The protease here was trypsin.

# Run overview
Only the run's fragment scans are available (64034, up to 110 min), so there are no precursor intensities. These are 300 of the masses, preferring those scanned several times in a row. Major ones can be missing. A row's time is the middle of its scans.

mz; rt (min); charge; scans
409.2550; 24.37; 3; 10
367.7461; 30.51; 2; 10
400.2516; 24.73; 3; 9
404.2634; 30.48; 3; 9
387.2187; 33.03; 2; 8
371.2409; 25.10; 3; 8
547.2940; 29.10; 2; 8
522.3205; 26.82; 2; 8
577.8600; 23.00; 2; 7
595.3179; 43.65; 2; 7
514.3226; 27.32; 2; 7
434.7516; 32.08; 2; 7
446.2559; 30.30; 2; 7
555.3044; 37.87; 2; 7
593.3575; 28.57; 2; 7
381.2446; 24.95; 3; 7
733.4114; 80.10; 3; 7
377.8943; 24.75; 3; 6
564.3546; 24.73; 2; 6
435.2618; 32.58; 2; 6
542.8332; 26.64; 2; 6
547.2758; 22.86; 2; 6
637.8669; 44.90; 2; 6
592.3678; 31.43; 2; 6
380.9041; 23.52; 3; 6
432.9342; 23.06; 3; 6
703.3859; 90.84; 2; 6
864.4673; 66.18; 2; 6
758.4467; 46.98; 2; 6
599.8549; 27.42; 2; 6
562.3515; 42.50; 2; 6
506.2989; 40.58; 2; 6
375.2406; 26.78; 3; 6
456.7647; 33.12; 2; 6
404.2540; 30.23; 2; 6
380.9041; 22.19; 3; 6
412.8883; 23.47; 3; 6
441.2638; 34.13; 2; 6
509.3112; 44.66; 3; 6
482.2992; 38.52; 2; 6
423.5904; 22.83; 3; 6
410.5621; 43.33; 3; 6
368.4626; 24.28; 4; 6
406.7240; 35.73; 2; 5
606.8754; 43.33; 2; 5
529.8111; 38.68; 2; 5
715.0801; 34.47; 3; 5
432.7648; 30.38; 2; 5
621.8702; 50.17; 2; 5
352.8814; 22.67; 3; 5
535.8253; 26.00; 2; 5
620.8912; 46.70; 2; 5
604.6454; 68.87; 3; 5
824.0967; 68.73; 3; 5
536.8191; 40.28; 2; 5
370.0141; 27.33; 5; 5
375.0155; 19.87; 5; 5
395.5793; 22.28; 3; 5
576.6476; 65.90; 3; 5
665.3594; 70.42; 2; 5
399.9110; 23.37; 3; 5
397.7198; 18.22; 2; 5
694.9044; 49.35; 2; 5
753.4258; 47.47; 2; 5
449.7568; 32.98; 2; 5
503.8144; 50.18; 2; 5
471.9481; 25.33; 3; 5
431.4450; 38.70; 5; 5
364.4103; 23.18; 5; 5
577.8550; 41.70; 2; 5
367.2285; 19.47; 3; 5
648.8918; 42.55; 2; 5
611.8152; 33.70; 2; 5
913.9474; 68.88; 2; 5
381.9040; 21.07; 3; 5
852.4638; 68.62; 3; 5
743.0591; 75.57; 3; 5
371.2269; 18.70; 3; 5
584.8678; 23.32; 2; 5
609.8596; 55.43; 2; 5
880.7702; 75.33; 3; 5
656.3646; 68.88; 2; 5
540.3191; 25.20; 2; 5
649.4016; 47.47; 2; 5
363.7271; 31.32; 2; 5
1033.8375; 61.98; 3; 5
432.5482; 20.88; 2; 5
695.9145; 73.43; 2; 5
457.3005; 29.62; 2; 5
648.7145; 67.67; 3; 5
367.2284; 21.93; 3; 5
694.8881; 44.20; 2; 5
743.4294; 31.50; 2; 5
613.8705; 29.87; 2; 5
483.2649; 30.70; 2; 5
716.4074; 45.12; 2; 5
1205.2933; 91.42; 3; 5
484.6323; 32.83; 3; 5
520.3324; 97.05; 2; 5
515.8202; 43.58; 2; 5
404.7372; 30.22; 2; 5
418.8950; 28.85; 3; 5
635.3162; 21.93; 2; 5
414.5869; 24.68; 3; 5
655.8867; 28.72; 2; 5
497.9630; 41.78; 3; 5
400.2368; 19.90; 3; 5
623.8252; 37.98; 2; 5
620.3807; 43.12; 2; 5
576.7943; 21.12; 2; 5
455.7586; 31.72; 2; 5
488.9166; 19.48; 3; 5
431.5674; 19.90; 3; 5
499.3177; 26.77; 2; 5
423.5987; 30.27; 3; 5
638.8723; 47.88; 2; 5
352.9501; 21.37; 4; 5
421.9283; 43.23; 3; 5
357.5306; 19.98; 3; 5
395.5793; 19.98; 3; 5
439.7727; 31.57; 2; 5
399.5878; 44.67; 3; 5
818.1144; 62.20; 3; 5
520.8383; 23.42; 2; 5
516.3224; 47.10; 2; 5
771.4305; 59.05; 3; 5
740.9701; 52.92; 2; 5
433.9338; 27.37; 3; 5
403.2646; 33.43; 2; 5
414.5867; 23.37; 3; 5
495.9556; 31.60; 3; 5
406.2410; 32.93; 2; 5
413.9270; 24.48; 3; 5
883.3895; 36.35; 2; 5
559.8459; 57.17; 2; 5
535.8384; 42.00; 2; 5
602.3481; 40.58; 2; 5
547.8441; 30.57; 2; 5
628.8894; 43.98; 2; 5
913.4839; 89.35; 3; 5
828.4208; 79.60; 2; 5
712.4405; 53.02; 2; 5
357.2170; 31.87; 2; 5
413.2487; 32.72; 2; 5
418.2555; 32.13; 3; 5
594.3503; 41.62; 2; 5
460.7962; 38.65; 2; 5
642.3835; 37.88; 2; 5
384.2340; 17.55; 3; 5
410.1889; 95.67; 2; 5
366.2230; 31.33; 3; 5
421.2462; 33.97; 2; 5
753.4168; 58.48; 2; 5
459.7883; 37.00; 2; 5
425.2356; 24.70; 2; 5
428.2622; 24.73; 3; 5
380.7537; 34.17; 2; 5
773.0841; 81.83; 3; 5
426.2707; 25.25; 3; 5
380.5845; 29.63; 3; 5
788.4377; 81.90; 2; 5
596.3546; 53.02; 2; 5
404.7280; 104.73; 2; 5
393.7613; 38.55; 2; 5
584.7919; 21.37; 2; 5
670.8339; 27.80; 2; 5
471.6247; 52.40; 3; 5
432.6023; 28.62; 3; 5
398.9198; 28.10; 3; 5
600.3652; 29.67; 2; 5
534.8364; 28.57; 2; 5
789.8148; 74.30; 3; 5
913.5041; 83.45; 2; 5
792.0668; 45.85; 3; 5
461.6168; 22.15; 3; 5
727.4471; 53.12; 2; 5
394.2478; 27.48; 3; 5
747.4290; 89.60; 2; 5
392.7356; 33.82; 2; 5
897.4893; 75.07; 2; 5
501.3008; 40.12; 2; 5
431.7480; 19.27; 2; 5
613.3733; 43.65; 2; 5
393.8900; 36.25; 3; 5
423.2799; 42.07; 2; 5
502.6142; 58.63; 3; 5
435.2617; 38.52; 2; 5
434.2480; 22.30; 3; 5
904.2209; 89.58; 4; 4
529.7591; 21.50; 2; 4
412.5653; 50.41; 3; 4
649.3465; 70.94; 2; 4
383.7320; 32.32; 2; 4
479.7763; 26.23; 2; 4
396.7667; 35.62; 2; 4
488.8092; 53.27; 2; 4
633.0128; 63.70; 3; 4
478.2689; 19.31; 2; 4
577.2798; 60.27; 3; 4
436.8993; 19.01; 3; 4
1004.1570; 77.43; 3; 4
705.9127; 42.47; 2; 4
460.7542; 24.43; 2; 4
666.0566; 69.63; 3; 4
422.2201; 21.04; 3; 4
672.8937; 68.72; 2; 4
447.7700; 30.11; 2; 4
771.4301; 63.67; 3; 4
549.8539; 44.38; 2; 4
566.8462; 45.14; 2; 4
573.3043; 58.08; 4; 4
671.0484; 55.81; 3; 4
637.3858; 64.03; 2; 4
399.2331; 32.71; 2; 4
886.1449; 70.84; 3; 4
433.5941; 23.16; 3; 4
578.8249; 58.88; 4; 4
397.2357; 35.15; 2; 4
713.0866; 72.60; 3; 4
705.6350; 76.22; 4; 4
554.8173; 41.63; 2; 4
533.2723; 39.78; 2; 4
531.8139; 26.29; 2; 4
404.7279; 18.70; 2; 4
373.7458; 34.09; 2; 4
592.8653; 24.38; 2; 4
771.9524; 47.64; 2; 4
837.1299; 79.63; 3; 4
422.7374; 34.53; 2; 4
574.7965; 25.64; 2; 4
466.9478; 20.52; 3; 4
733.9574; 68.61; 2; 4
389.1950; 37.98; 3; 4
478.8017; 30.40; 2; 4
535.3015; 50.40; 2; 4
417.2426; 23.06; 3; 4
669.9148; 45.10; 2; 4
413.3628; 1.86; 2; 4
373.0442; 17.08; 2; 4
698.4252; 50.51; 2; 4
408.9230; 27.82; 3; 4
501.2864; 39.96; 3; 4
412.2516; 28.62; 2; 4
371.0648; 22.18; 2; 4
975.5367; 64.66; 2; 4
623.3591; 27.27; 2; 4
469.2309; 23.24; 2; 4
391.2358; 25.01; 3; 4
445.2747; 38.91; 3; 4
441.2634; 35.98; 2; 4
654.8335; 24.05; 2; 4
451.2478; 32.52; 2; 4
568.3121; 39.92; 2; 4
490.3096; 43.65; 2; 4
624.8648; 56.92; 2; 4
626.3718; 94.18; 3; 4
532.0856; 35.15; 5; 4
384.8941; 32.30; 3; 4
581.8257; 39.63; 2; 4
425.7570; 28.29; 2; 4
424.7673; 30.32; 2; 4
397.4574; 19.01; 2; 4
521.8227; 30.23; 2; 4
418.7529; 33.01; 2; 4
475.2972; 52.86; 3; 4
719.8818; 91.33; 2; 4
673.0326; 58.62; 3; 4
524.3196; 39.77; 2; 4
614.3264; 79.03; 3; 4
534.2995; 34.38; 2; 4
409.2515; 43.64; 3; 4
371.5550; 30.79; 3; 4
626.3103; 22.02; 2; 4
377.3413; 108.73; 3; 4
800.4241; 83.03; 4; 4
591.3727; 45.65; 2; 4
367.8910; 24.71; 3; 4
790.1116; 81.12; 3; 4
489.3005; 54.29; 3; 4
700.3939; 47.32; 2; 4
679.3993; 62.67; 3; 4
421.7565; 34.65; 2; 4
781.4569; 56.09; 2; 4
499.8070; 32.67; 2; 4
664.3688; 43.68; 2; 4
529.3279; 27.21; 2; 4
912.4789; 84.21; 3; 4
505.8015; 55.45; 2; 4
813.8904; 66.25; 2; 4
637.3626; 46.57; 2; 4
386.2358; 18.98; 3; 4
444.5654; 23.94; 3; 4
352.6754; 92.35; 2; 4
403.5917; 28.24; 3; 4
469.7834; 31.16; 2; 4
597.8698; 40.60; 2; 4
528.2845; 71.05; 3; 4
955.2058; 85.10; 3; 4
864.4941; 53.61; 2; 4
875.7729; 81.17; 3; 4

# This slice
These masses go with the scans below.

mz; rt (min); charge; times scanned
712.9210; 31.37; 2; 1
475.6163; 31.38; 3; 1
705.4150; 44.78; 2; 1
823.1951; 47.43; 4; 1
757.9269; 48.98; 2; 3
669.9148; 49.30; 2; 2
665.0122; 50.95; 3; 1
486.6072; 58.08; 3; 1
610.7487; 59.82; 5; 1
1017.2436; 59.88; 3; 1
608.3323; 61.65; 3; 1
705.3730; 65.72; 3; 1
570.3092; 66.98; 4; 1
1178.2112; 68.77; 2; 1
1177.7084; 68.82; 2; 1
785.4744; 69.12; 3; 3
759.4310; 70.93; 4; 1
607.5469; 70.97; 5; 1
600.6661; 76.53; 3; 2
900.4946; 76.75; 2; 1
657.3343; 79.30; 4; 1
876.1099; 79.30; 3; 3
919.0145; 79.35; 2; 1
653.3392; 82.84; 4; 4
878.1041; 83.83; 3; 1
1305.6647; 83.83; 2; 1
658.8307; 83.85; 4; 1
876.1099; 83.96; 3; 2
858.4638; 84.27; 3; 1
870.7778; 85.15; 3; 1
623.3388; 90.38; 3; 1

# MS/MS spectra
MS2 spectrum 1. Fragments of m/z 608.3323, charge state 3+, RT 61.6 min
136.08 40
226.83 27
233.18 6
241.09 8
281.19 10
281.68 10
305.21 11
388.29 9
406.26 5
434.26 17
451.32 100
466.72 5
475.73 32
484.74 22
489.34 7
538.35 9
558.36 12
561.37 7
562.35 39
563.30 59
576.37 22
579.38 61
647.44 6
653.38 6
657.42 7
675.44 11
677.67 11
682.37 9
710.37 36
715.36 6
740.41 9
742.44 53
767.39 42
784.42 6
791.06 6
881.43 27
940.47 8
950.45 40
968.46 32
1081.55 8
Ions assigned: [(136.08, "imm. Y"), (281.68, "y2-NH3 2+"), (305.21, "intact tag"), (406.26, "a1"), (434.26, "b1"), (451.32, "y1"), (561.37, "y2-H2O"), (562.35, "y2-NH3"), (563.30, "b2"), (579.38, "y2"), (682.37, "a3"), (710.37, "b3"), (742.44, "y3"), (767.39, "b4"), (881.43, "b5"), (940.47, "a6"), (950.45, "b6-H2O"), (968.46, "b6"), (1081.55, "b7")]
Call: (tmtpro)-EEFGNSLYQK(tmtpro) (near certain, 99%)

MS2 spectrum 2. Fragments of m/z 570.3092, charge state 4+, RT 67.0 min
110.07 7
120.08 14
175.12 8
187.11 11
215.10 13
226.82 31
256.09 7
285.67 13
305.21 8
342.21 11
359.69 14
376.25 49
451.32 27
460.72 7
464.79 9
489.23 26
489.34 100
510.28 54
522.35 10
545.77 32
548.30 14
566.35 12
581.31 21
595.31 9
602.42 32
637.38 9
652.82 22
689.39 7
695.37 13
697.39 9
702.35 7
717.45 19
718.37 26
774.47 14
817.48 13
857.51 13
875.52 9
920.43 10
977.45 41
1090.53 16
Ions assigned: [(110.07, "imm. H"), (175.12, "y1"), (187.11, "internal VD-CO"), (215.10, "internal VD"), (305.21, "intact tag"), (359.69, "y6 2+"), (376.25, "b1"), (460.72, "y8 2+"), (489.23, "y9 2+"), (489.34, "b2"), (510.28, "y4"), (545.77, "y10 2+"), (581.31, "y5"), (595.31, "y11 2+"), (602.42, "b3"), (652.82, "y12 2+"), (702.35, "y13 2+"), (717.45, "b4"), (718.37, "y6"), (774.47, "b5"), (857.51, "b6-H2O"), (875.52, "b6"), (920.43, "y8"), (977.45, "y9"), (1090.53, "y10")]
Call: (tmtpro)-ALLDGTVDVIGSDHAPHTR (near certain, 99%)

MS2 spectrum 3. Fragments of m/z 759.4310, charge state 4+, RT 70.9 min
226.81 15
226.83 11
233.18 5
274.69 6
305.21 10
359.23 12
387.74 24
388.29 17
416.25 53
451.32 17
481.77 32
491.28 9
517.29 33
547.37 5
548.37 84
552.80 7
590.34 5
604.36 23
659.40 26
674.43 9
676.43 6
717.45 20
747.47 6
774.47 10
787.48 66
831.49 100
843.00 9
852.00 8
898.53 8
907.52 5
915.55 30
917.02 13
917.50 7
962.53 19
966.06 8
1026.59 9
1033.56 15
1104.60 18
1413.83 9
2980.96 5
Ions assigned: [(274.69, "y2 2+"), (305.21, "intact tag"), (451.32, "y1"), (491.28, "b2"), (548.37, "y2"), (604.36, "b3"), (659.40, "y3-NH3"), (674.43, "y7 2+"), (676.43, "y3"), (717.45, "b4"), (747.47, "y4"), (774.47, "b5"), (787.48, "y9 2+"), (831.49, "b6"), (843.00, "y10-H2O 2+"), (852.00, "y10 2+"), (898.53, "y6-NH3"), (907.52, "y11-H2O 2+"), (915.55, "y6"), (962.53, "b7"), (966.06, "y12 2+"), (1033.56, "b8"), (1104.60, "b9")]
Call: (tmtpro)-GEILGGMAAVEQ(deam)PEK(tmtpro)PAAQPK(tmtpro) (near certain, 99%)

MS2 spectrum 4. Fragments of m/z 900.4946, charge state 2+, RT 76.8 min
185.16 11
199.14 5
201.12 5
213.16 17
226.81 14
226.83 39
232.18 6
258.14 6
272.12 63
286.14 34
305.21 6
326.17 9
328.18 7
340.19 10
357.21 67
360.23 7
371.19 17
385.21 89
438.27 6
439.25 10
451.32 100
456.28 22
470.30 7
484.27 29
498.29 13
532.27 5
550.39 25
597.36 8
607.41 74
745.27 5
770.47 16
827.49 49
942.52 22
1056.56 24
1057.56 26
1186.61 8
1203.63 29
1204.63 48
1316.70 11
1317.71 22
Ions assigned: [(185.16, "internal IV-CO"), (213.16, "internal IV"), (272.12, "b3"), (286.14, "internal GDI"), (305.21, "intact tag"), (328.18, "internal DIV"), (357.21, "a4"), (360.23, "internal VIF"), (385.21, "b4"), (451.32, "y1"), (456.28, "a5"), (484.27, "b5"), (550.39, "y2"), (597.36, "b6"), (607.41, "y3"), (770.47, "y4"), (827.49, "y5"), (942.52, "y6"), (1056.56, "y7"), (1057.56, "y7 13C"), (1186.61, "y8-NH3"), (1203.63, "y8"), (1316.70, "y9")]
Call: VGDIVIFNDGYGVK(tmtpro) (near certain, 99%)

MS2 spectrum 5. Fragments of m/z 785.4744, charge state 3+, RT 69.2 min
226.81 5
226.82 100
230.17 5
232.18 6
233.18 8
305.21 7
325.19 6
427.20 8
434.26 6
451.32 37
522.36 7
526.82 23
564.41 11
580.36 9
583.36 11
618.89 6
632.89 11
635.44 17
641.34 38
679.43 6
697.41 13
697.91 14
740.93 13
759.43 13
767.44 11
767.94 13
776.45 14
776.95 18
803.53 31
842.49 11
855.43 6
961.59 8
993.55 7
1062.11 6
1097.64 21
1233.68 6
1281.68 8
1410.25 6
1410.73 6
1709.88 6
Ions assigned: [(305.21, "intact tag"), (434.26, "b1"), (451.32, "y1"), (526.82, "b4 2+"), (564.41, "y2"), (583.36, "b5 2+"), (632.89, "b6 2+"), (635.44, "y3"), (697.41, "b7 2+"), (697.91, "b7 2+ 13C"), (740.93, "b8 2+"), (767.44, "b9-H2O 2+"), (767.94, "b9-H2O 2+ 13C"), (776.45, "b9 2+"), (776.95, "b9 2+ 13C"), (803.53, "y5"), (961.59, "y7")]
Call: (tmtpro)-EAK(tmtpro)DLVESAPAALK(tmtpro) (near certain, 99%)

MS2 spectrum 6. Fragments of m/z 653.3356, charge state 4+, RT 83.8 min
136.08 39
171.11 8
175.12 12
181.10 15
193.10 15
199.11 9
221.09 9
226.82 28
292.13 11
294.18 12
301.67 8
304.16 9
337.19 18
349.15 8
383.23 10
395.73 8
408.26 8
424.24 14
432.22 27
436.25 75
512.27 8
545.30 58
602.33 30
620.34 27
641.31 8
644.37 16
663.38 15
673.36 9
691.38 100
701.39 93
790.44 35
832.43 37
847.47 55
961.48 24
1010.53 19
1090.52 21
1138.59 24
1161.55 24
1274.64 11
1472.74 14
Ions assigned: [(136.08, "imm. Y"), (171.11, "internal AV"), (175.12, "y1"), (181.10, "internal PT-H2O"), (193.10, "internal GY-CO"), (199.11, "internal PT"), (221.09, "internal GY"), (292.13, "internal YQ"), (304.16, "y2"), (349.15, "internal GYQ"), (383.23, "internal PTLA"), (408.26, "a1"), (432.22, "y3"), (436.25, "b1"), (512.27, "internal PTLAE"), (545.30, "y4"), (602.33, "b3-H2O"), (620.34, "b3"), (641.31, "internal PTLAEE"), (644.37, "y5"), (663.38, "a4"), (673.36, "b4-H2O"), (691.38, "b4"), (701.39, "y6"), (790.44, "b5"), (832.43, "y7"), (847.47, "b6"), (961.48, "y8"), (1010.53, "b7"), (1090.52, "y9"), (1138.59, "b8"), (1161.55, "y10"), (1274.64, "y11"), (1472.74, "y13")]
Call: (tmtpro)-MPSAVGYQPTLAEEMGVLQER (near certain, 99%)

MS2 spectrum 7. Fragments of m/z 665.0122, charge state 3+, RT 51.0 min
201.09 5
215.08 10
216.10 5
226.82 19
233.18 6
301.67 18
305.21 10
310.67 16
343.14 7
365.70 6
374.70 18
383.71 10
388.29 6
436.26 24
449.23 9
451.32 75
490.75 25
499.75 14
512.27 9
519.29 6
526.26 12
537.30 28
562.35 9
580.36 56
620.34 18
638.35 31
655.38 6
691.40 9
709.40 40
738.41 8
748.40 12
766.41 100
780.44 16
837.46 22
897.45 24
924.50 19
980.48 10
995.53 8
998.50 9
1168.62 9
Ions assigned: [(201.09, "internal AE"), (216.10, "internal ASG"), (305.21, "intact tag"), (436.26, "b1"), (451.32, "y1"), (519.29, "b2-H2O"), (537.30, "b2"), (562.35, "y2-H2O"), (580.36, "y2"), (620.34, "b3-H2O"), (638.35, "b3"), (691.40, "y3-H2O"), (709.40, "y3"), (738.41, "a4"), (748.40, "b4-H2O"), (766.41, "b4"), (780.44, "y4"), (837.46, "y5"), (897.45, "b5"), (924.50, "y6"), (980.48, "b6-H2O"), (995.53, "y7"), (998.50, "b6")]
Call: (tmtpro)-MTTQMTASGAEEK(tmtpro) (near certain, 99%)

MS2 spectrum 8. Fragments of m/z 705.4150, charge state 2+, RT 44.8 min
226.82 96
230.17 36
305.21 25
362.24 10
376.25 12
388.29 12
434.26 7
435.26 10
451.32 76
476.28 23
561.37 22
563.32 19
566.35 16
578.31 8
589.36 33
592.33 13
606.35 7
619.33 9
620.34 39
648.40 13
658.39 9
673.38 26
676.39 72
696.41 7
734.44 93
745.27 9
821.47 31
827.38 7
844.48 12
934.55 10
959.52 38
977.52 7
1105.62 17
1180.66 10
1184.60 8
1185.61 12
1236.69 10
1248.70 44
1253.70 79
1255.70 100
Ions assigned: [(305.21, "intact tag"), (362.24, "b1"), (451.32, "y1"), (476.28, "b2"), (561.37, "a3"), (566.35, "y2"), (589.36, "b3"), (648.40, "a4"), (658.39, "b4-H2O"), (676.39, "b4"), (696.41, "parent-H2O 2+"), (734.44, "y4"), (821.47, "y5"), (844.48, "b6"), (934.55, "y6"), (959.52, "b7")]
Call: (tmtpro)-GNLSPADK(tmtpro) (near certain, 99%)

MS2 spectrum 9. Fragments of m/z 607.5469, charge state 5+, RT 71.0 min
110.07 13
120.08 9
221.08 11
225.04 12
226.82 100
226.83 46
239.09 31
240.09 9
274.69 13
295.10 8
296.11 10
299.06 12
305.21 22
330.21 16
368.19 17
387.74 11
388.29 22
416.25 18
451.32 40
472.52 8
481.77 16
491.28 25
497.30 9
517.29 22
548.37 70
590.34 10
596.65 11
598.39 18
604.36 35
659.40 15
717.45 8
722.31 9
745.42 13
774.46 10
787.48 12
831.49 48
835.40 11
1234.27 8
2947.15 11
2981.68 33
Relative to scan 3, the neutral mass is about 1.00 Da lighter. Recurring here: scan 3's b3, b4, b5, b6, y1, y2, y2 2+ and y9 2+.
Ions assigned: [(274.69, "y2 2+"), (305.21, "intact tag"), (330.21, "y3-NH3 2+"), (368.19, "internal PAAQ"), (451.32, "y1"), (491.28, "b2"), (548.37, "y2"), (604.36, "b3"), (659.40, "y3-NH3"), (717.45, "b4"), (774.46, "b5"), (787.48, "y9 2+"), (831.49, "b6")]
Call: (tmtpro)-GEILGGMAAVEQPEK(tmtpro)PAAQPK(tmtpro) (very likely, 90%)

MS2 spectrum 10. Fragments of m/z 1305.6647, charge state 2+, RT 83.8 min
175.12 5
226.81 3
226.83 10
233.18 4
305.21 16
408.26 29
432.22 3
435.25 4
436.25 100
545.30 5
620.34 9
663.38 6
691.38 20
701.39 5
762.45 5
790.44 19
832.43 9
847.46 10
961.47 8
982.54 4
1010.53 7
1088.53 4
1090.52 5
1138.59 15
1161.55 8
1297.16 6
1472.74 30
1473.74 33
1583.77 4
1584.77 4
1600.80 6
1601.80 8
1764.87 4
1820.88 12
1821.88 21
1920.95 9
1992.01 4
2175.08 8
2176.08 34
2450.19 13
The same neutral mass as scan 6, at another charge and at about the same time. Recurring here: scan 6's y3, y4, y6, y7, y8, y9, y10 and y13.
Ions assigned: [(175.12, "y1"), (305.21, "intact tag"), (408.26, "a1"), (432.22, "y3"), (436.25, "b1"), (545.30, "y4"), (620.34, "b3"), (663.38, "a4"), (691.38, "b4"), (701.39, "y6"), (762.45, "a5"), (790.44, "b5"), (832.43, "y7"), (847.46, "b6"), (961.47, "y8"), (982.54, "a7"), (1010.53, "b7"), (1090.52, "y9"), (1138.59, "b8"), (1161.55, "y10"), (1297.16, "parent-NH3 2+"), (1472.74, "y13"), (1473.74, "y13 13C"), (1583.77, "y14-NH3"), (1584.77, "y14-NH3 13C"), (1600.80, "y14"), (1601.80, "y14 13C"), (1820.88, "y16"), (1821.88, "y16 13C"), (2175.08, "y20")]
Call: (tmtpro)-MPSAVGYQPTLAEEMGVLQER (near certain, 99%)

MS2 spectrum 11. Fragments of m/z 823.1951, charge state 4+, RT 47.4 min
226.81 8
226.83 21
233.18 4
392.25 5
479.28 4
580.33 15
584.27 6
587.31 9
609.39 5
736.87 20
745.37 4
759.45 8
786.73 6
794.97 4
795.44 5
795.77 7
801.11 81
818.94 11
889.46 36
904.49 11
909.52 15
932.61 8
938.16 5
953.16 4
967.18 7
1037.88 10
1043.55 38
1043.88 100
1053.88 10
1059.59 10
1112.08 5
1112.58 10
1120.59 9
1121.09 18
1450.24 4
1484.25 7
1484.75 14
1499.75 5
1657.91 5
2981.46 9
Ions assigned: [(392.25, "b1"), (479.28, "b2"), (580.33, "b3"), (587.31, "b8 2+"), (609.39, "y3"), (736.87, "b11 2+"), (759.45, "y12 2+"), (786.73, "b20 3+"), (794.97, "y13 2+"), (801.11, "y20 3+"), (818.94, "parent-NH3 4+"), (889.46, "b6"), (909.52, "y15 2+"), (932.61, "y6")]
Call: (tmtpro)-SSTPPDQRPSDQTAPGTSSRPILSAK(tmtpro) (very likely, 90%)

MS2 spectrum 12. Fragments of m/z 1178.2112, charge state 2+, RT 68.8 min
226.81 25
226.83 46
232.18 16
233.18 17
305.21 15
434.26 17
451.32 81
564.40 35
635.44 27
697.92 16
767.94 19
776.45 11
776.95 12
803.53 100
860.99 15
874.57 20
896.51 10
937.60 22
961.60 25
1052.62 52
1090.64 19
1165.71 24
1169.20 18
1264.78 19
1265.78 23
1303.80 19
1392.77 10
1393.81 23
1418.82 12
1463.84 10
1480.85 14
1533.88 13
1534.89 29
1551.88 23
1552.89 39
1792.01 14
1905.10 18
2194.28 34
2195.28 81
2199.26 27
Ions assigned: [(305.21, "intact tag"), (434.26, "b1"), (451.32, "y1"), (564.40, "y2"), (635.44, "y3"), (776.45, "b9 2+"), (776.95, "b9 2+ 13C"), (803.53, "y5"), (874.57, "y6"), (937.60, "b3"), (961.60, "y7"), (1052.62, "b4"), (1090.64, "y8"), (1165.71, "b5"), (1169.20, "parent-NH3 2+"), (1264.78, "b6"), (1265.78, "b6 13C"), (1393.81, "b7"), (1480.85, "b8"), (1533.88, "b9-H2O"), (1534.89, "b9-H2O 13C"), (1551.88, "b9"), (1552.89, "b9 13C")]
Call: (tmtpro)-EAK(tmtpro)DLVESAPAALK(tmtpro) at M+1 (near certain, 99%)

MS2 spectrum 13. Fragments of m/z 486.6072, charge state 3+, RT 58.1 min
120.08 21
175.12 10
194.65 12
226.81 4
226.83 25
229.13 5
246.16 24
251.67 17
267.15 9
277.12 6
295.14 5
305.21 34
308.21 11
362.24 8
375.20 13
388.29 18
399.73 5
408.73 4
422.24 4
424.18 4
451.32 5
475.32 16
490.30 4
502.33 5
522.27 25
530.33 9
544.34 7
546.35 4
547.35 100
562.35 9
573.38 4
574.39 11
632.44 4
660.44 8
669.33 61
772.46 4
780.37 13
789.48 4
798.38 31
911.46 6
Ions assigned: [(120.08, "imm. F"), (175.12, "y1"), (229.13, "y2-NH3"), (246.16, "y2"), (267.15, "internal FF-CO"), (277.12, "internal EF"), (295.14, "internal FF"), (305.21, "intact tag"), (375.20, "y3"), (424.18, "internal EFF"), (522.27, "y4"), (530.33, "b2-NH3"), (547.35, "b2"), (632.44, "a3"), (660.44, "b3"), (669.33, "y5"), (772.46, "b4-NH3"), (780.37, "y6-H2O"), (789.48, "b4"), (798.38, "y6"), (911.46, "y7")]
Call: K(tmtpro)NIEFFEAR (very likely, 95%)

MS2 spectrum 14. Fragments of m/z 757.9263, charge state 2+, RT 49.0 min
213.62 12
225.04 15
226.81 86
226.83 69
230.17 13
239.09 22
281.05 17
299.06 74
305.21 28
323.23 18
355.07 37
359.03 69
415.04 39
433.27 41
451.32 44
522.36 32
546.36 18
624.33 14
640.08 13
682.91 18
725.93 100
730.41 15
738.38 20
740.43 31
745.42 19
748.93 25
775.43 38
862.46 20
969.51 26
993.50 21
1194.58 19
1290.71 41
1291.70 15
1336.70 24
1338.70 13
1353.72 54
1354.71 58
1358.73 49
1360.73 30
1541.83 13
Ions assigned: [(305.21, "intact tag"), (433.27, "b1"), (451.32, "y1"), (522.36, "y2"), (546.36, "b2"), (740.43, "y4"), (748.93, "parent-H2O 2+"), (775.43, "b4"), (862.46, "b5"), (969.51, "y6"), (993.50, "b6")]
Call: (tmtpro)-QINDSMAK(tmtpro) (near certain, 99%)

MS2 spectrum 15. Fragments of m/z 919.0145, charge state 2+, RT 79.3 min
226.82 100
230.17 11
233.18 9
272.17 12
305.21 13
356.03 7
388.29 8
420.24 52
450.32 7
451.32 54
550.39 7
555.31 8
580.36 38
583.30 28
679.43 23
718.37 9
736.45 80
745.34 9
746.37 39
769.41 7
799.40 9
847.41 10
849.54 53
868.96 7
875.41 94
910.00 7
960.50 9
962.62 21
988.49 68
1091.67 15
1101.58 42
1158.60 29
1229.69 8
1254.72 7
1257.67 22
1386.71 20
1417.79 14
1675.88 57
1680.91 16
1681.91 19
Ions assigned: [(305.21, "intact tag"), (420.24, "b1"), (451.32, "y1"), (555.31, "a2"), (580.36, "y2"), (583.30, "b2"), (679.43, "y3"), (718.37, "a3"), (736.45, "y4"), (746.37, "b3"), (847.41, "a4"), (849.54, "y5"), (875.41, "b4"), (910.00, "parent-H2O 2+"), (960.50, "a5"), (962.62, "y6"), (988.49, "b5"), (1091.67, "y7"), (1101.58, "b6"), (1158.60, "b7"), (1254.72, "y8"), (1257.67, "b8"), (1386.71, "b9"), (1417.79, "y9")]
Call: (tmtpro)-DYYEILGVEK(tmtpro) (near certain, 99%)

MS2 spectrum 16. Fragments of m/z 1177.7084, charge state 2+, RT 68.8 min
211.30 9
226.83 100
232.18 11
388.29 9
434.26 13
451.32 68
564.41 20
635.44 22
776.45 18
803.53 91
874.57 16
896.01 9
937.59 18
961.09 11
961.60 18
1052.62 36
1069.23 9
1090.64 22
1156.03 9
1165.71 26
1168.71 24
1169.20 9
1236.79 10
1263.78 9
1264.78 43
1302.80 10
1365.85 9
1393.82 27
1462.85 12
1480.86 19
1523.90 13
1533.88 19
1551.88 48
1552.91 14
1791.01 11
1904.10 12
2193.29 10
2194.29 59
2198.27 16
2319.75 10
The same neutral mass as scan 5, at another charge and at about the same time. Shared peaks include that scan's b1, b9 2+, y1, y2, y3, y5 and y7.
Ions assigned: [(434.26, "b1"), (451.32, "y1"), (564.41, "y2"), (635.44, "y3"), (776.45, "b9 2+"), (803.53, "y5"), (874.57, "y6"), (896.01, "b12 2+"), (937.59, "b3"), (961.09, "y13 2+"), (961.60, "y7"), (1052.62, "b4"), (1090.64, "y8"), (1165.71, "b5"), (1168.71, "parent-H2O 2+"), (1169.20, "parent-NH3 2+"), (1236.79, "a6"), (1264.78, "b6"), (1302.80, "y10"), (1393.82, "b7"), (1462.85, "b8-H2O"), (1480.86, "b8"), (1533.88, "b9-H2O"), (1551.88, "b9"), (1791.01, "b12"), (1904.10, "b13")]
Call: (tmtpro)-EAK(tmtpro)DLVESAPAALK(tmtpro) (near certain, 99%)

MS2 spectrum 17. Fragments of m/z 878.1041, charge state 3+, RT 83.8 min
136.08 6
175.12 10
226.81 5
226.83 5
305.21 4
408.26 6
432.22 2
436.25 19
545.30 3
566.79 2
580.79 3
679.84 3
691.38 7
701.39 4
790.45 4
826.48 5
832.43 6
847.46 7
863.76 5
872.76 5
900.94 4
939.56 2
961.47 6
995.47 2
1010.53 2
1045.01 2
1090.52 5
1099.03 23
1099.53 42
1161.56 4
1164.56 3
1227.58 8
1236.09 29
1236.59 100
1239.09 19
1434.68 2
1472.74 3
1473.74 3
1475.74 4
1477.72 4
Ions assigned: no assignments
Call: no confident match

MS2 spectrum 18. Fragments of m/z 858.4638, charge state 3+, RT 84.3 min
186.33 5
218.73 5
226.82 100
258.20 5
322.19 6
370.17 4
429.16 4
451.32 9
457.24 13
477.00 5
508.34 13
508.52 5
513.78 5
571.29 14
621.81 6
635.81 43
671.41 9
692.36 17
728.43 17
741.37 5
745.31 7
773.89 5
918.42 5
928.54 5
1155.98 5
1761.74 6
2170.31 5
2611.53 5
Ions assigned: [(451.32, "y1"), (457.24, "b6 2+"), (508.34, "y2"), (513.78, "b7 2+"), (571.29, "b8 2+"), (635.81, "b9 2+"), (671.41, "y3"), (692.36, "b10 2+"), (728.43, "y4"), (773.89, "b11 2+"), (928.54, "y6")]
Call: (tmtpro)-DHGLADLDELYVTVGYGK(tmtpro) (likely, 75%) / (tmtpro)-DHGIADLDELYVTVGYGK(tmtpro) (long shot, 25%)

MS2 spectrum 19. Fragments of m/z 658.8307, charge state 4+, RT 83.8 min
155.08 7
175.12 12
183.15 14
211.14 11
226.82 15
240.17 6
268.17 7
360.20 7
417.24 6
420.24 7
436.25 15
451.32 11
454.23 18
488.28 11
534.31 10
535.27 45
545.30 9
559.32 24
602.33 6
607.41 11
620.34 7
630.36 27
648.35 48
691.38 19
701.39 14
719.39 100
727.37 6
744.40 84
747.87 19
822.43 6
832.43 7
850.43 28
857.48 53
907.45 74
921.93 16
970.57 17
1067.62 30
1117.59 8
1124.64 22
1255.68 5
Ions assigned: [(175.12, "y1"), (436.25, "b1"), (545.30, "y4"), (602.33, "b3-H2O"), (620.34, "b3"), (691.38, "b4"), (701.39, "y6"), (747.87, "y13 2+"), (832.43, "y7"), (921.93, "y16 2+")]
Call: (tmtpro)-MPSAVGYQPTLAEEMGVLQER with a sodium ion in place of a proton (+21.982 Da) (unlocalised) (toss-up, 40%) / something unlisted (toss-up, 60%)

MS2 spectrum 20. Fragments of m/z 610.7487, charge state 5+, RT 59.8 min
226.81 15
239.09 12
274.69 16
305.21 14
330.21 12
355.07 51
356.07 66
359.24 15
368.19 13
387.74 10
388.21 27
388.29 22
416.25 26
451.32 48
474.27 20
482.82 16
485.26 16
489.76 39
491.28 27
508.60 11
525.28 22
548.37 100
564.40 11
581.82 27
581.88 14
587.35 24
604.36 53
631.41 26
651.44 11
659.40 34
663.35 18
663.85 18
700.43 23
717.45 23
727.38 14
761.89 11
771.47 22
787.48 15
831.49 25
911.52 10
Against scan 9, the neutral mass is about 16.01 Da heavier. The peaks in common include that scan's b2, b3, b4, b6, y1, y2, y2 2+ and y9 2+.
Ions assigned: [(274.69, "y2 2+"), (305.21, "intact tag"), (330.21, "y3-NH3 2+"), (368.19, "internal PAAQ"), (451.32, "y1"), (491.28, "b2"), (548.37, "y2"), (604.36, "b3"), (659.40, "y3-NH3"), (717.45, "b4"), (787.48, "y9 2+"), (831.49, "b6")]
Call: (tmtpro)-GEILGGM(ox)AAVEQPEK(tmtpro)PAAQPK(tmtpro) (very likely, 90%)

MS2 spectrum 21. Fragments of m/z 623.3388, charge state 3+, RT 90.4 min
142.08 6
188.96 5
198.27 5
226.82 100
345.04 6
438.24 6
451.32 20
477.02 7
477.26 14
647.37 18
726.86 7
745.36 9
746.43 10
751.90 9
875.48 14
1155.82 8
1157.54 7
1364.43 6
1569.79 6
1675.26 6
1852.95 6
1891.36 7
Ions assigned: no assignments
Call: no peptide assigned

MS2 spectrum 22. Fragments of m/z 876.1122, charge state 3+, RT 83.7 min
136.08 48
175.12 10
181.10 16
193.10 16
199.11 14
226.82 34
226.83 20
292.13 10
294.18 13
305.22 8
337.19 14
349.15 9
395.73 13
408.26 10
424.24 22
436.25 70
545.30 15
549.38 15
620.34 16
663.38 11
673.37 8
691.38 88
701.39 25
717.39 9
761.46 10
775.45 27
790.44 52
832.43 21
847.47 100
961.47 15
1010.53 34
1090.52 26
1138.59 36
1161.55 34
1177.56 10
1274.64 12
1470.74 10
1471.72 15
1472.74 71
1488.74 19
Relative to scan 10, this peptide measures about 16.00 Da heavier. Shared peaks include scan 10's b8, y1, y4, y6, y7, y8, y9 and y10. Shifted by that mass: that scan's y13 to 1488.74.
Ions assigned: [(136.08, "imm. Y"), (175.12, "y1"), (292.13, "internal YQ"), (305.22, "intact tag"), (349.15, "internal GYQ"), (408.26, "a1"), (436.25, "b1"), (545.30, "y4"), (620.34, "b3"), (663.38, "a4"), (673.37, "b4-H2O"), (691.38, "b4"), (701.39, "y6"), (790.44, "b5"), (832.43, "y7"), (847.47, "b6"), (961.47, "y8"), (1010.53, "b7"), (1090.52, "y9"), (1138.59, "b8"), (1161.55, "y10"), (1274.64, "y11"), (1488.74, "y13")]
Call: (tmtpro)-MPSAVGYQP(ox)TLAEEMGVLQER (near certain, 99%)

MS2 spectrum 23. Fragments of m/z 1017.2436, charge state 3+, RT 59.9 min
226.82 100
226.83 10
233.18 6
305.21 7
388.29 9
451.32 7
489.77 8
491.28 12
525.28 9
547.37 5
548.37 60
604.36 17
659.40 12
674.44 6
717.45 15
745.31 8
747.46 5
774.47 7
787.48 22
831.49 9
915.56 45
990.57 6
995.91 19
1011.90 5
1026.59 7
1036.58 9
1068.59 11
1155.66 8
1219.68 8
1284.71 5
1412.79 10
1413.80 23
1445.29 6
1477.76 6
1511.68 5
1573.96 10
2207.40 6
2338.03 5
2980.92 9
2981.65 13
The same neutral mass as scan 20, at another charge and at about the same time. Recurring here: scan 20's b2, b3, b4, b6, y1, y2 and y9 2+.
Ions assigned: [(305.21, "intact tag"), (451.32, "y1"), (491.28, "b2"), (548.37, "y2"), (604.36, "b3"), (659.40, "y3-NH3"), (674.44, "y7 2+"), (717.45, "b4"), (747.46, "y4"), (774.47, "b5"), (787.48, "y9 2+"), (831.49, "b6"), (915.56, "y6"), (995.91, "parent-CH4SO 3+"), (1219.68, "b10"), (1284.71, "b11-CH4SO"), (1573.96, "y9")]
Call: (tmtpro)-GEILGGM(ox)AAVEQPEK(tmtpro)PAAQPK(tmtpro) (near certain, 99%)

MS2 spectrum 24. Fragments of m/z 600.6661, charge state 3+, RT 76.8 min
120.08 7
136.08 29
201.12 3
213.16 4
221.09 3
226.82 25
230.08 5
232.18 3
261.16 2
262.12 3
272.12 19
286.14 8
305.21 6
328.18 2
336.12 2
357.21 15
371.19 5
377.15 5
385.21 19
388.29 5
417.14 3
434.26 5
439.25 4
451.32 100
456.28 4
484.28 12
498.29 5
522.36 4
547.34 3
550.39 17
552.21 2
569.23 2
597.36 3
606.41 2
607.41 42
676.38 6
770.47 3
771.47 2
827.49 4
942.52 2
The same neutral mass as scan 4, in a different charge state and at about the same time. Shared peaks include that scan's b5, b6, y1, y2, y3, y4, y5 and y6.
Ions assigned: [(120.08, "imm. F"), (136.08, "imm. Y"), (213.16, "internal IV"), (221.09, "internal GY"), (230.08, "internal ND"), (261.16, "internal IF"), (262.12, "internal FN"), (272.12, "b3"), (286.14, "internal GDI"), (305.21, "intact tag"), (328.18, "internal DIV"), (336.12, "internal DGY"), (357.21, "a4"), (377.15, "internal FND"), (385.21, "b4"), (451.32, "y1"), (456.28, "a5"), (484.28, "b5"), (550.39, "y2"), (597.36, "b6"), (607.41, "y3"), (770.47, "y4"), (827.49, "y5"), (942.52, "y6")]
Call: VGDIVIFNDGYGVK(tmtpro) (near certain, 99%)

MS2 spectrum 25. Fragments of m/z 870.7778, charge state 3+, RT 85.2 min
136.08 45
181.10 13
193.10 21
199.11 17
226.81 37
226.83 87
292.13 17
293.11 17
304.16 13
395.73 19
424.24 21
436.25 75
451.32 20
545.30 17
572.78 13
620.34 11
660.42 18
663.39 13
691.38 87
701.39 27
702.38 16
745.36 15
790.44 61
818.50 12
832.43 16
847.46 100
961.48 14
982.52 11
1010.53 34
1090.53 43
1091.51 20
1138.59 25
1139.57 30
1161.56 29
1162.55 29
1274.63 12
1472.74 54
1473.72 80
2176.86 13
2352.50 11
The same neutral mass as scan 6, at another charge. Recurring here: scan 6's y4, y6, y7, y8, y9, y10, y11 and y13.
Ions assigned: [(136.08, "imm. Y"), (181.10, "internal PT-H2O"), (199.11, "internal PT"), (292.13, "internal YQ"), (304.16, "y2"), (436.25, "b1"), (545.30, "y4"), (620.34, "b3"), (691.38, "b4"), (701.39, "y6"), (790.44, "b5"), (832.43, "y7"), (847.46, "b6"), (961.48, "y8"), (1010.53, "b7"), (1090.53, "y9"), (1138.59, "b8"), (1161.56, "y10"), (1162.55, "y10 13C"), (1274.63, "y11"), (1472.74, "y13")]
Call: (tmtpro)-MPSAVGYQPTLAEEMGVLQER (near certain, 99%)

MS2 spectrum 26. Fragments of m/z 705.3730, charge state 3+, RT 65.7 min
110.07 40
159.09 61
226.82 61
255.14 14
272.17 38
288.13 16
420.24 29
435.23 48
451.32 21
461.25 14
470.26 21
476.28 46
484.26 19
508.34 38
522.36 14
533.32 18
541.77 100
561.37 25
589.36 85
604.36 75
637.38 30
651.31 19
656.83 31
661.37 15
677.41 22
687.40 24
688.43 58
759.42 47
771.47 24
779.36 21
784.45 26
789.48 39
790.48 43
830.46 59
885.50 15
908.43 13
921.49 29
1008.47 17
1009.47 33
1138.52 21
Ions assigned: [(110.07, "imm. H"), (451.32, "y1"), (484.26, "b6 2+"), (508.34, "y2"), (541.77, "b7 2+"), (637.38, "y3"), (656.83, "b9-H2O 2+"), (759.42, "b4"), (784.45, "y4"), (830.46, "b5"), (885.50, "y5")]
Call: (tmtpro)-Q(-nh3)TIEAHDFTFEGK(tmtpro) (likely, 70%) / something unlisted (long shot, 30%)

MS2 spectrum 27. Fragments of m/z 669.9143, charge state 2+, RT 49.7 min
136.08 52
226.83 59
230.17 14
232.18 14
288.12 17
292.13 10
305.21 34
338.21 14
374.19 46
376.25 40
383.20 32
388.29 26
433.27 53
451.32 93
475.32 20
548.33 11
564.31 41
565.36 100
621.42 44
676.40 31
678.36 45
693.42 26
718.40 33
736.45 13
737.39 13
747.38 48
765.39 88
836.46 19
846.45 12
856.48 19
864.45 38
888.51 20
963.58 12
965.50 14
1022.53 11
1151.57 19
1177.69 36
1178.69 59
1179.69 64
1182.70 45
Ions assigned: [(305.21, "intact tag"), (376.25, "b1"), (451.32, "y1"), (475.32, "b2"), (621.42, "y3"), (718.40, "b4"), (736.45, "y4"), (888.51, "b6"), (963.58, "y6")]
Call: (tmtpro)-AVQDGLK(tmtpro) (near certain, 98%)
Another precursor seems to contribute: (tmtpro)-QMNSVTGEYQNK(tmtpro)/3 at m/z 669.69, with b2 564.31, y2 565.36, b3 678.36, y3 693.42, b4 765.39, y4 856.48, b6 965.50, b7 1022.53, b8 1151.57

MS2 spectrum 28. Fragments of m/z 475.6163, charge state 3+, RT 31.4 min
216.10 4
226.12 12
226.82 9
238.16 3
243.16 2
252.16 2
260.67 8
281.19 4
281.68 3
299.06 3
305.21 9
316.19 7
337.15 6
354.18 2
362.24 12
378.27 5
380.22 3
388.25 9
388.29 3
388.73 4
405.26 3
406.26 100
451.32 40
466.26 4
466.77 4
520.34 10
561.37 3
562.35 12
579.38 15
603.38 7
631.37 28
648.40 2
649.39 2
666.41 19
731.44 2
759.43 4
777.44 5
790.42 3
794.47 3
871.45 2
Ions assigned: [(216.10, "internal QS"), (226.12, "internal PQ"), (281.68, "y2-NH3 2+"), (305.21, "intact tag"), (354.18, "internal PQQ"), (378.27, "a1"), (388.73, "y4-H2O 2+"), (406.26, "b1"), (451.32, "y1"), (561.37, "y2-H2O"), (562.35, "y2-NH3"), (579.38, "y2"), (603.38, "a3"), (631.37, "b3"), (648.40, "y3-H2O"), (649.39, "y3-NH3"), (666.41, "y3"), (731.44, "a4"), (759.43, "b4"), (777.44, "y4-NH3"), (794.47, "y4")]
Call: (tmtpro)-TPQQSQK(tmtpro) (near certain, 99%)

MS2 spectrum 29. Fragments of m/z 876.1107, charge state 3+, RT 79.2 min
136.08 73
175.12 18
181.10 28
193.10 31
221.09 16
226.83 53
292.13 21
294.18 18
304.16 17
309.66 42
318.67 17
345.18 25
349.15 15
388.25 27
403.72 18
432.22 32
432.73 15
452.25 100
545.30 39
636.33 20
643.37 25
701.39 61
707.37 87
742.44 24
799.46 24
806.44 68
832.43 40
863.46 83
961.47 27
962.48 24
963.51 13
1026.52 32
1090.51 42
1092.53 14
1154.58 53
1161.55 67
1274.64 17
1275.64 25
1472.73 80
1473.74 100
Same precursor as scan 22, but 5 min earlier. A modification may sit on another residue here, which would move the fragments between the two sites. The peaks in common include scan 22's y1, y4, y6, y7, y8, y9, y10 and y11.
Ions assigned: [(136.08, "imm. Y"), (175.12, "y1"), (193.10, "internal GY-CO"), (221.09, "internal GY"), (292.13, "internal YQ"), (304.16, "y2"), (349.15, "internal GYQ"), (452.25, "b1"), (545.30, "y4"), (636.33, "b3"), (643.37, "b4-CH4SO"), (701.39, "y6"), (707.37, "b4"), (742.44, "b5-CH4SO"), (799.46, "b6-CH4SO"), (806.44, "b5"), (832.43, "y7"), (863.46, "b6"), (961.47, "y8"), (1026.52, "b7"), (1090.51, "y9"), (1154.58, "b8"), (1161.55, "y10"), (1274.64, "y11"), (1275.64, "y11 13C"), (1472.73, "y13"), (1473.74, "y13 13C")]
Call: (tmtpro)-M(ox)PSAVGYQPTLAEEMGVLQER (near certain, 99%)

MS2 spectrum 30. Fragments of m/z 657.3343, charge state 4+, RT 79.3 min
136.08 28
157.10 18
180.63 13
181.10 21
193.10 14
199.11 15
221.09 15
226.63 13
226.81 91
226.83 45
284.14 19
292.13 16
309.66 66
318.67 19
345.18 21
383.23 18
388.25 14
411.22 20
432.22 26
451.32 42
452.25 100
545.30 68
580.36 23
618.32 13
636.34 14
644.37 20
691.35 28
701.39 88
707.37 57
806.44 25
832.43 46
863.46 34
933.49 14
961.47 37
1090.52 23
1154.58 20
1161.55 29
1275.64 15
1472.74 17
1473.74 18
Same neutral mass as scan 29, at another charge and at about the same time. Shared peaks include that scan's b8, y4, y6, y7, y8, y9, y10 and y13.
Ions assigned: [(136.08, "imm. Y"), (157.10, "internal VG"), (181.10, "internal PT-H2O"), (193.10, "internal GY-CO"), (199.11, "internal PT"), (221.09, "internal GY"), (292.13, "internal YQ"), (383.23, "internal PTLA"), (432.22, "y3"), (452.25, "b1"), (545.30, "y4"), (618.32, "b3-H2O"), (636.34, "b3"), (644.37, "y5"), (701.39, "y6"), (707.37, "b4"), (806.44, "b5"), (832.43, "y7"), (863.46, "b6"), (961.47, "y8"), (1090.52, "y9"), (1154.58, "b8"), (1161.55, "y10"), (1472.74, "y13"), (1473.74, "y13 13C")]
Call: (tmtpro)-M(ox)PSAVGYQPTLAEEMGVLQER (near certain, 99%)

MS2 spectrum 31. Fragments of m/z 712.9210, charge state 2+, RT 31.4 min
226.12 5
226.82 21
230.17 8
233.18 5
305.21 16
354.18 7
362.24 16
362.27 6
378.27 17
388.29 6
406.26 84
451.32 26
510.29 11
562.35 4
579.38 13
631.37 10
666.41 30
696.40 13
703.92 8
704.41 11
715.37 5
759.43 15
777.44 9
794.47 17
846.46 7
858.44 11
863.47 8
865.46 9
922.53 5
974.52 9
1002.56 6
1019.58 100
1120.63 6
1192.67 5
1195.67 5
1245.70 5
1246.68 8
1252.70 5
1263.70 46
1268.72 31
The same neutral mass as scan 28, in a different charge state and at about the same time. Recurring here: scan 28's b1, b3, b4, y1, y2, y3 and y4.
Ions assigned: [(226.12, "internal PQ"), (305.21, "intact tag"), (354.18, "internal PQQ"), (378.27, "a1"), (406.26, "b1"), (451.32, "y1"), (510.29, "y6 2+"), (562.35, "y2-NH3"), (579.38, "y2"), (631.37, "b3"), (666.41, "y3"), (703.92, "parent-H2O 2+"), (704.41, "parent-NH3 2+"), (759.43, "b4"), (777.44, "y4-NH3"), (794.47, "y4"), (846.46, "b5"), (922.53, "y5"), (974.52, "b6"), (1002.56, "y6-NH3"), (1019.58, "y6")]
Call: (tmtpro)-TPQQSQK(tmtpro) (near certain, 99%)

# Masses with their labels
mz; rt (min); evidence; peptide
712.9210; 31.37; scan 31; (tmtpro)-TPQQSQK(tmtpro)
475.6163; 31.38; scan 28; (tmtpro)-TPQQSQK(tmtpro)
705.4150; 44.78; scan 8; (tmtpro)-GNLSPADK(tmtpro)
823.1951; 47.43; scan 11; (tmtpro)-SSTPPDQRPSDQTAPGTSSRPILSAK(tmtpro)
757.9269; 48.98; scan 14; (tmtpro)-QINDSMAK(tmtpro)
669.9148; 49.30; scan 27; (tmtpro)-AVQDGLK(tmtpro)
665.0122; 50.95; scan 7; (tmtpro)-MTTQMTASGAEEK(tmtpro)
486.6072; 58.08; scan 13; K(tmtpro)NIEFFEAR
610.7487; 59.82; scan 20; (tmtpro)-GEILGGM(ox)AAVEQPEK(tmtpro)PAAQPK(tmtpro)
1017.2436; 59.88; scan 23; (tmtpro)-GEILGGM(ox)AAVEQPEK(tmtpro)PAAQPK(tmtpro)
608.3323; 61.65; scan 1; (tmtpro)-EEFGNSLYQK(tmtpro)
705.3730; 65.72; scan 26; (tmtpro)-Q(-nh3)TIEAHDFTFEGK(tmtpro) (uncertain)
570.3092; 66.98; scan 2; (tmtpro)-ALLDGTVDVIGSDHAPHTR
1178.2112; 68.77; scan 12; (tmtpro)-EAK(tmtpro)DLVESAPAALK(tmtpro) at M+1
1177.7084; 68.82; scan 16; (tmtpro)-EAK(tmtpro)DLVESAPAALK(tmtpro)
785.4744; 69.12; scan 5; (tmtpro)-EAK(tmtpro)DLVESAPAALK(tmtpro)
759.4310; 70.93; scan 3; (tmtpro)-GEILGGMAAVEQ(deam)PEK(tmtpro)PAAQPK(tmtpro)
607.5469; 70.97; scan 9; (tmtpro)-GEILGGMAAVEQPEK(tmtpro)PAAQPK(tmtpro)
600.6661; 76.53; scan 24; VGDIVIFNDGYGVK(tmtpro)
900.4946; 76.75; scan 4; VGDIVIFNDGYGVK(tmtpro)
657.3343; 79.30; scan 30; (tmtpro)-M(ox)PSAVGYQPTLAEEMGVLQER
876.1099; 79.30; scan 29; (tmtpro)-M(ox)PSAVGYQPTLAEEMGVLQER
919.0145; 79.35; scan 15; (tmtpro)-DYYEILGVEK(tmtpro)
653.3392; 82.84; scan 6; (tmtpro)-MPSAVGYQPTLAEEMGVLQER
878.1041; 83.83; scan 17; unknown
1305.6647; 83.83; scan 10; (tmtpro)-MPSAVGYQPTLAEEMGVLQER
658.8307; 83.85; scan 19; (tmtpro)-MPSAVGYQPTLAEEMGVLQER + a sodium ion in place of a proton (+21.982 Da) (site open) (only a guess)
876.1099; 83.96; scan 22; (tmtpro)-MPSAVGYQP(ox)TLAEEMGVLQER
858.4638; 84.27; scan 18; (tmtpro)-DHGLADLDELYVTVGYGK(tmtpro) (I or L uncertain)
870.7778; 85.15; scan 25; (tmtpro)-MPSAVGYQPTLAEEMGVLQER
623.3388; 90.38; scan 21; unknown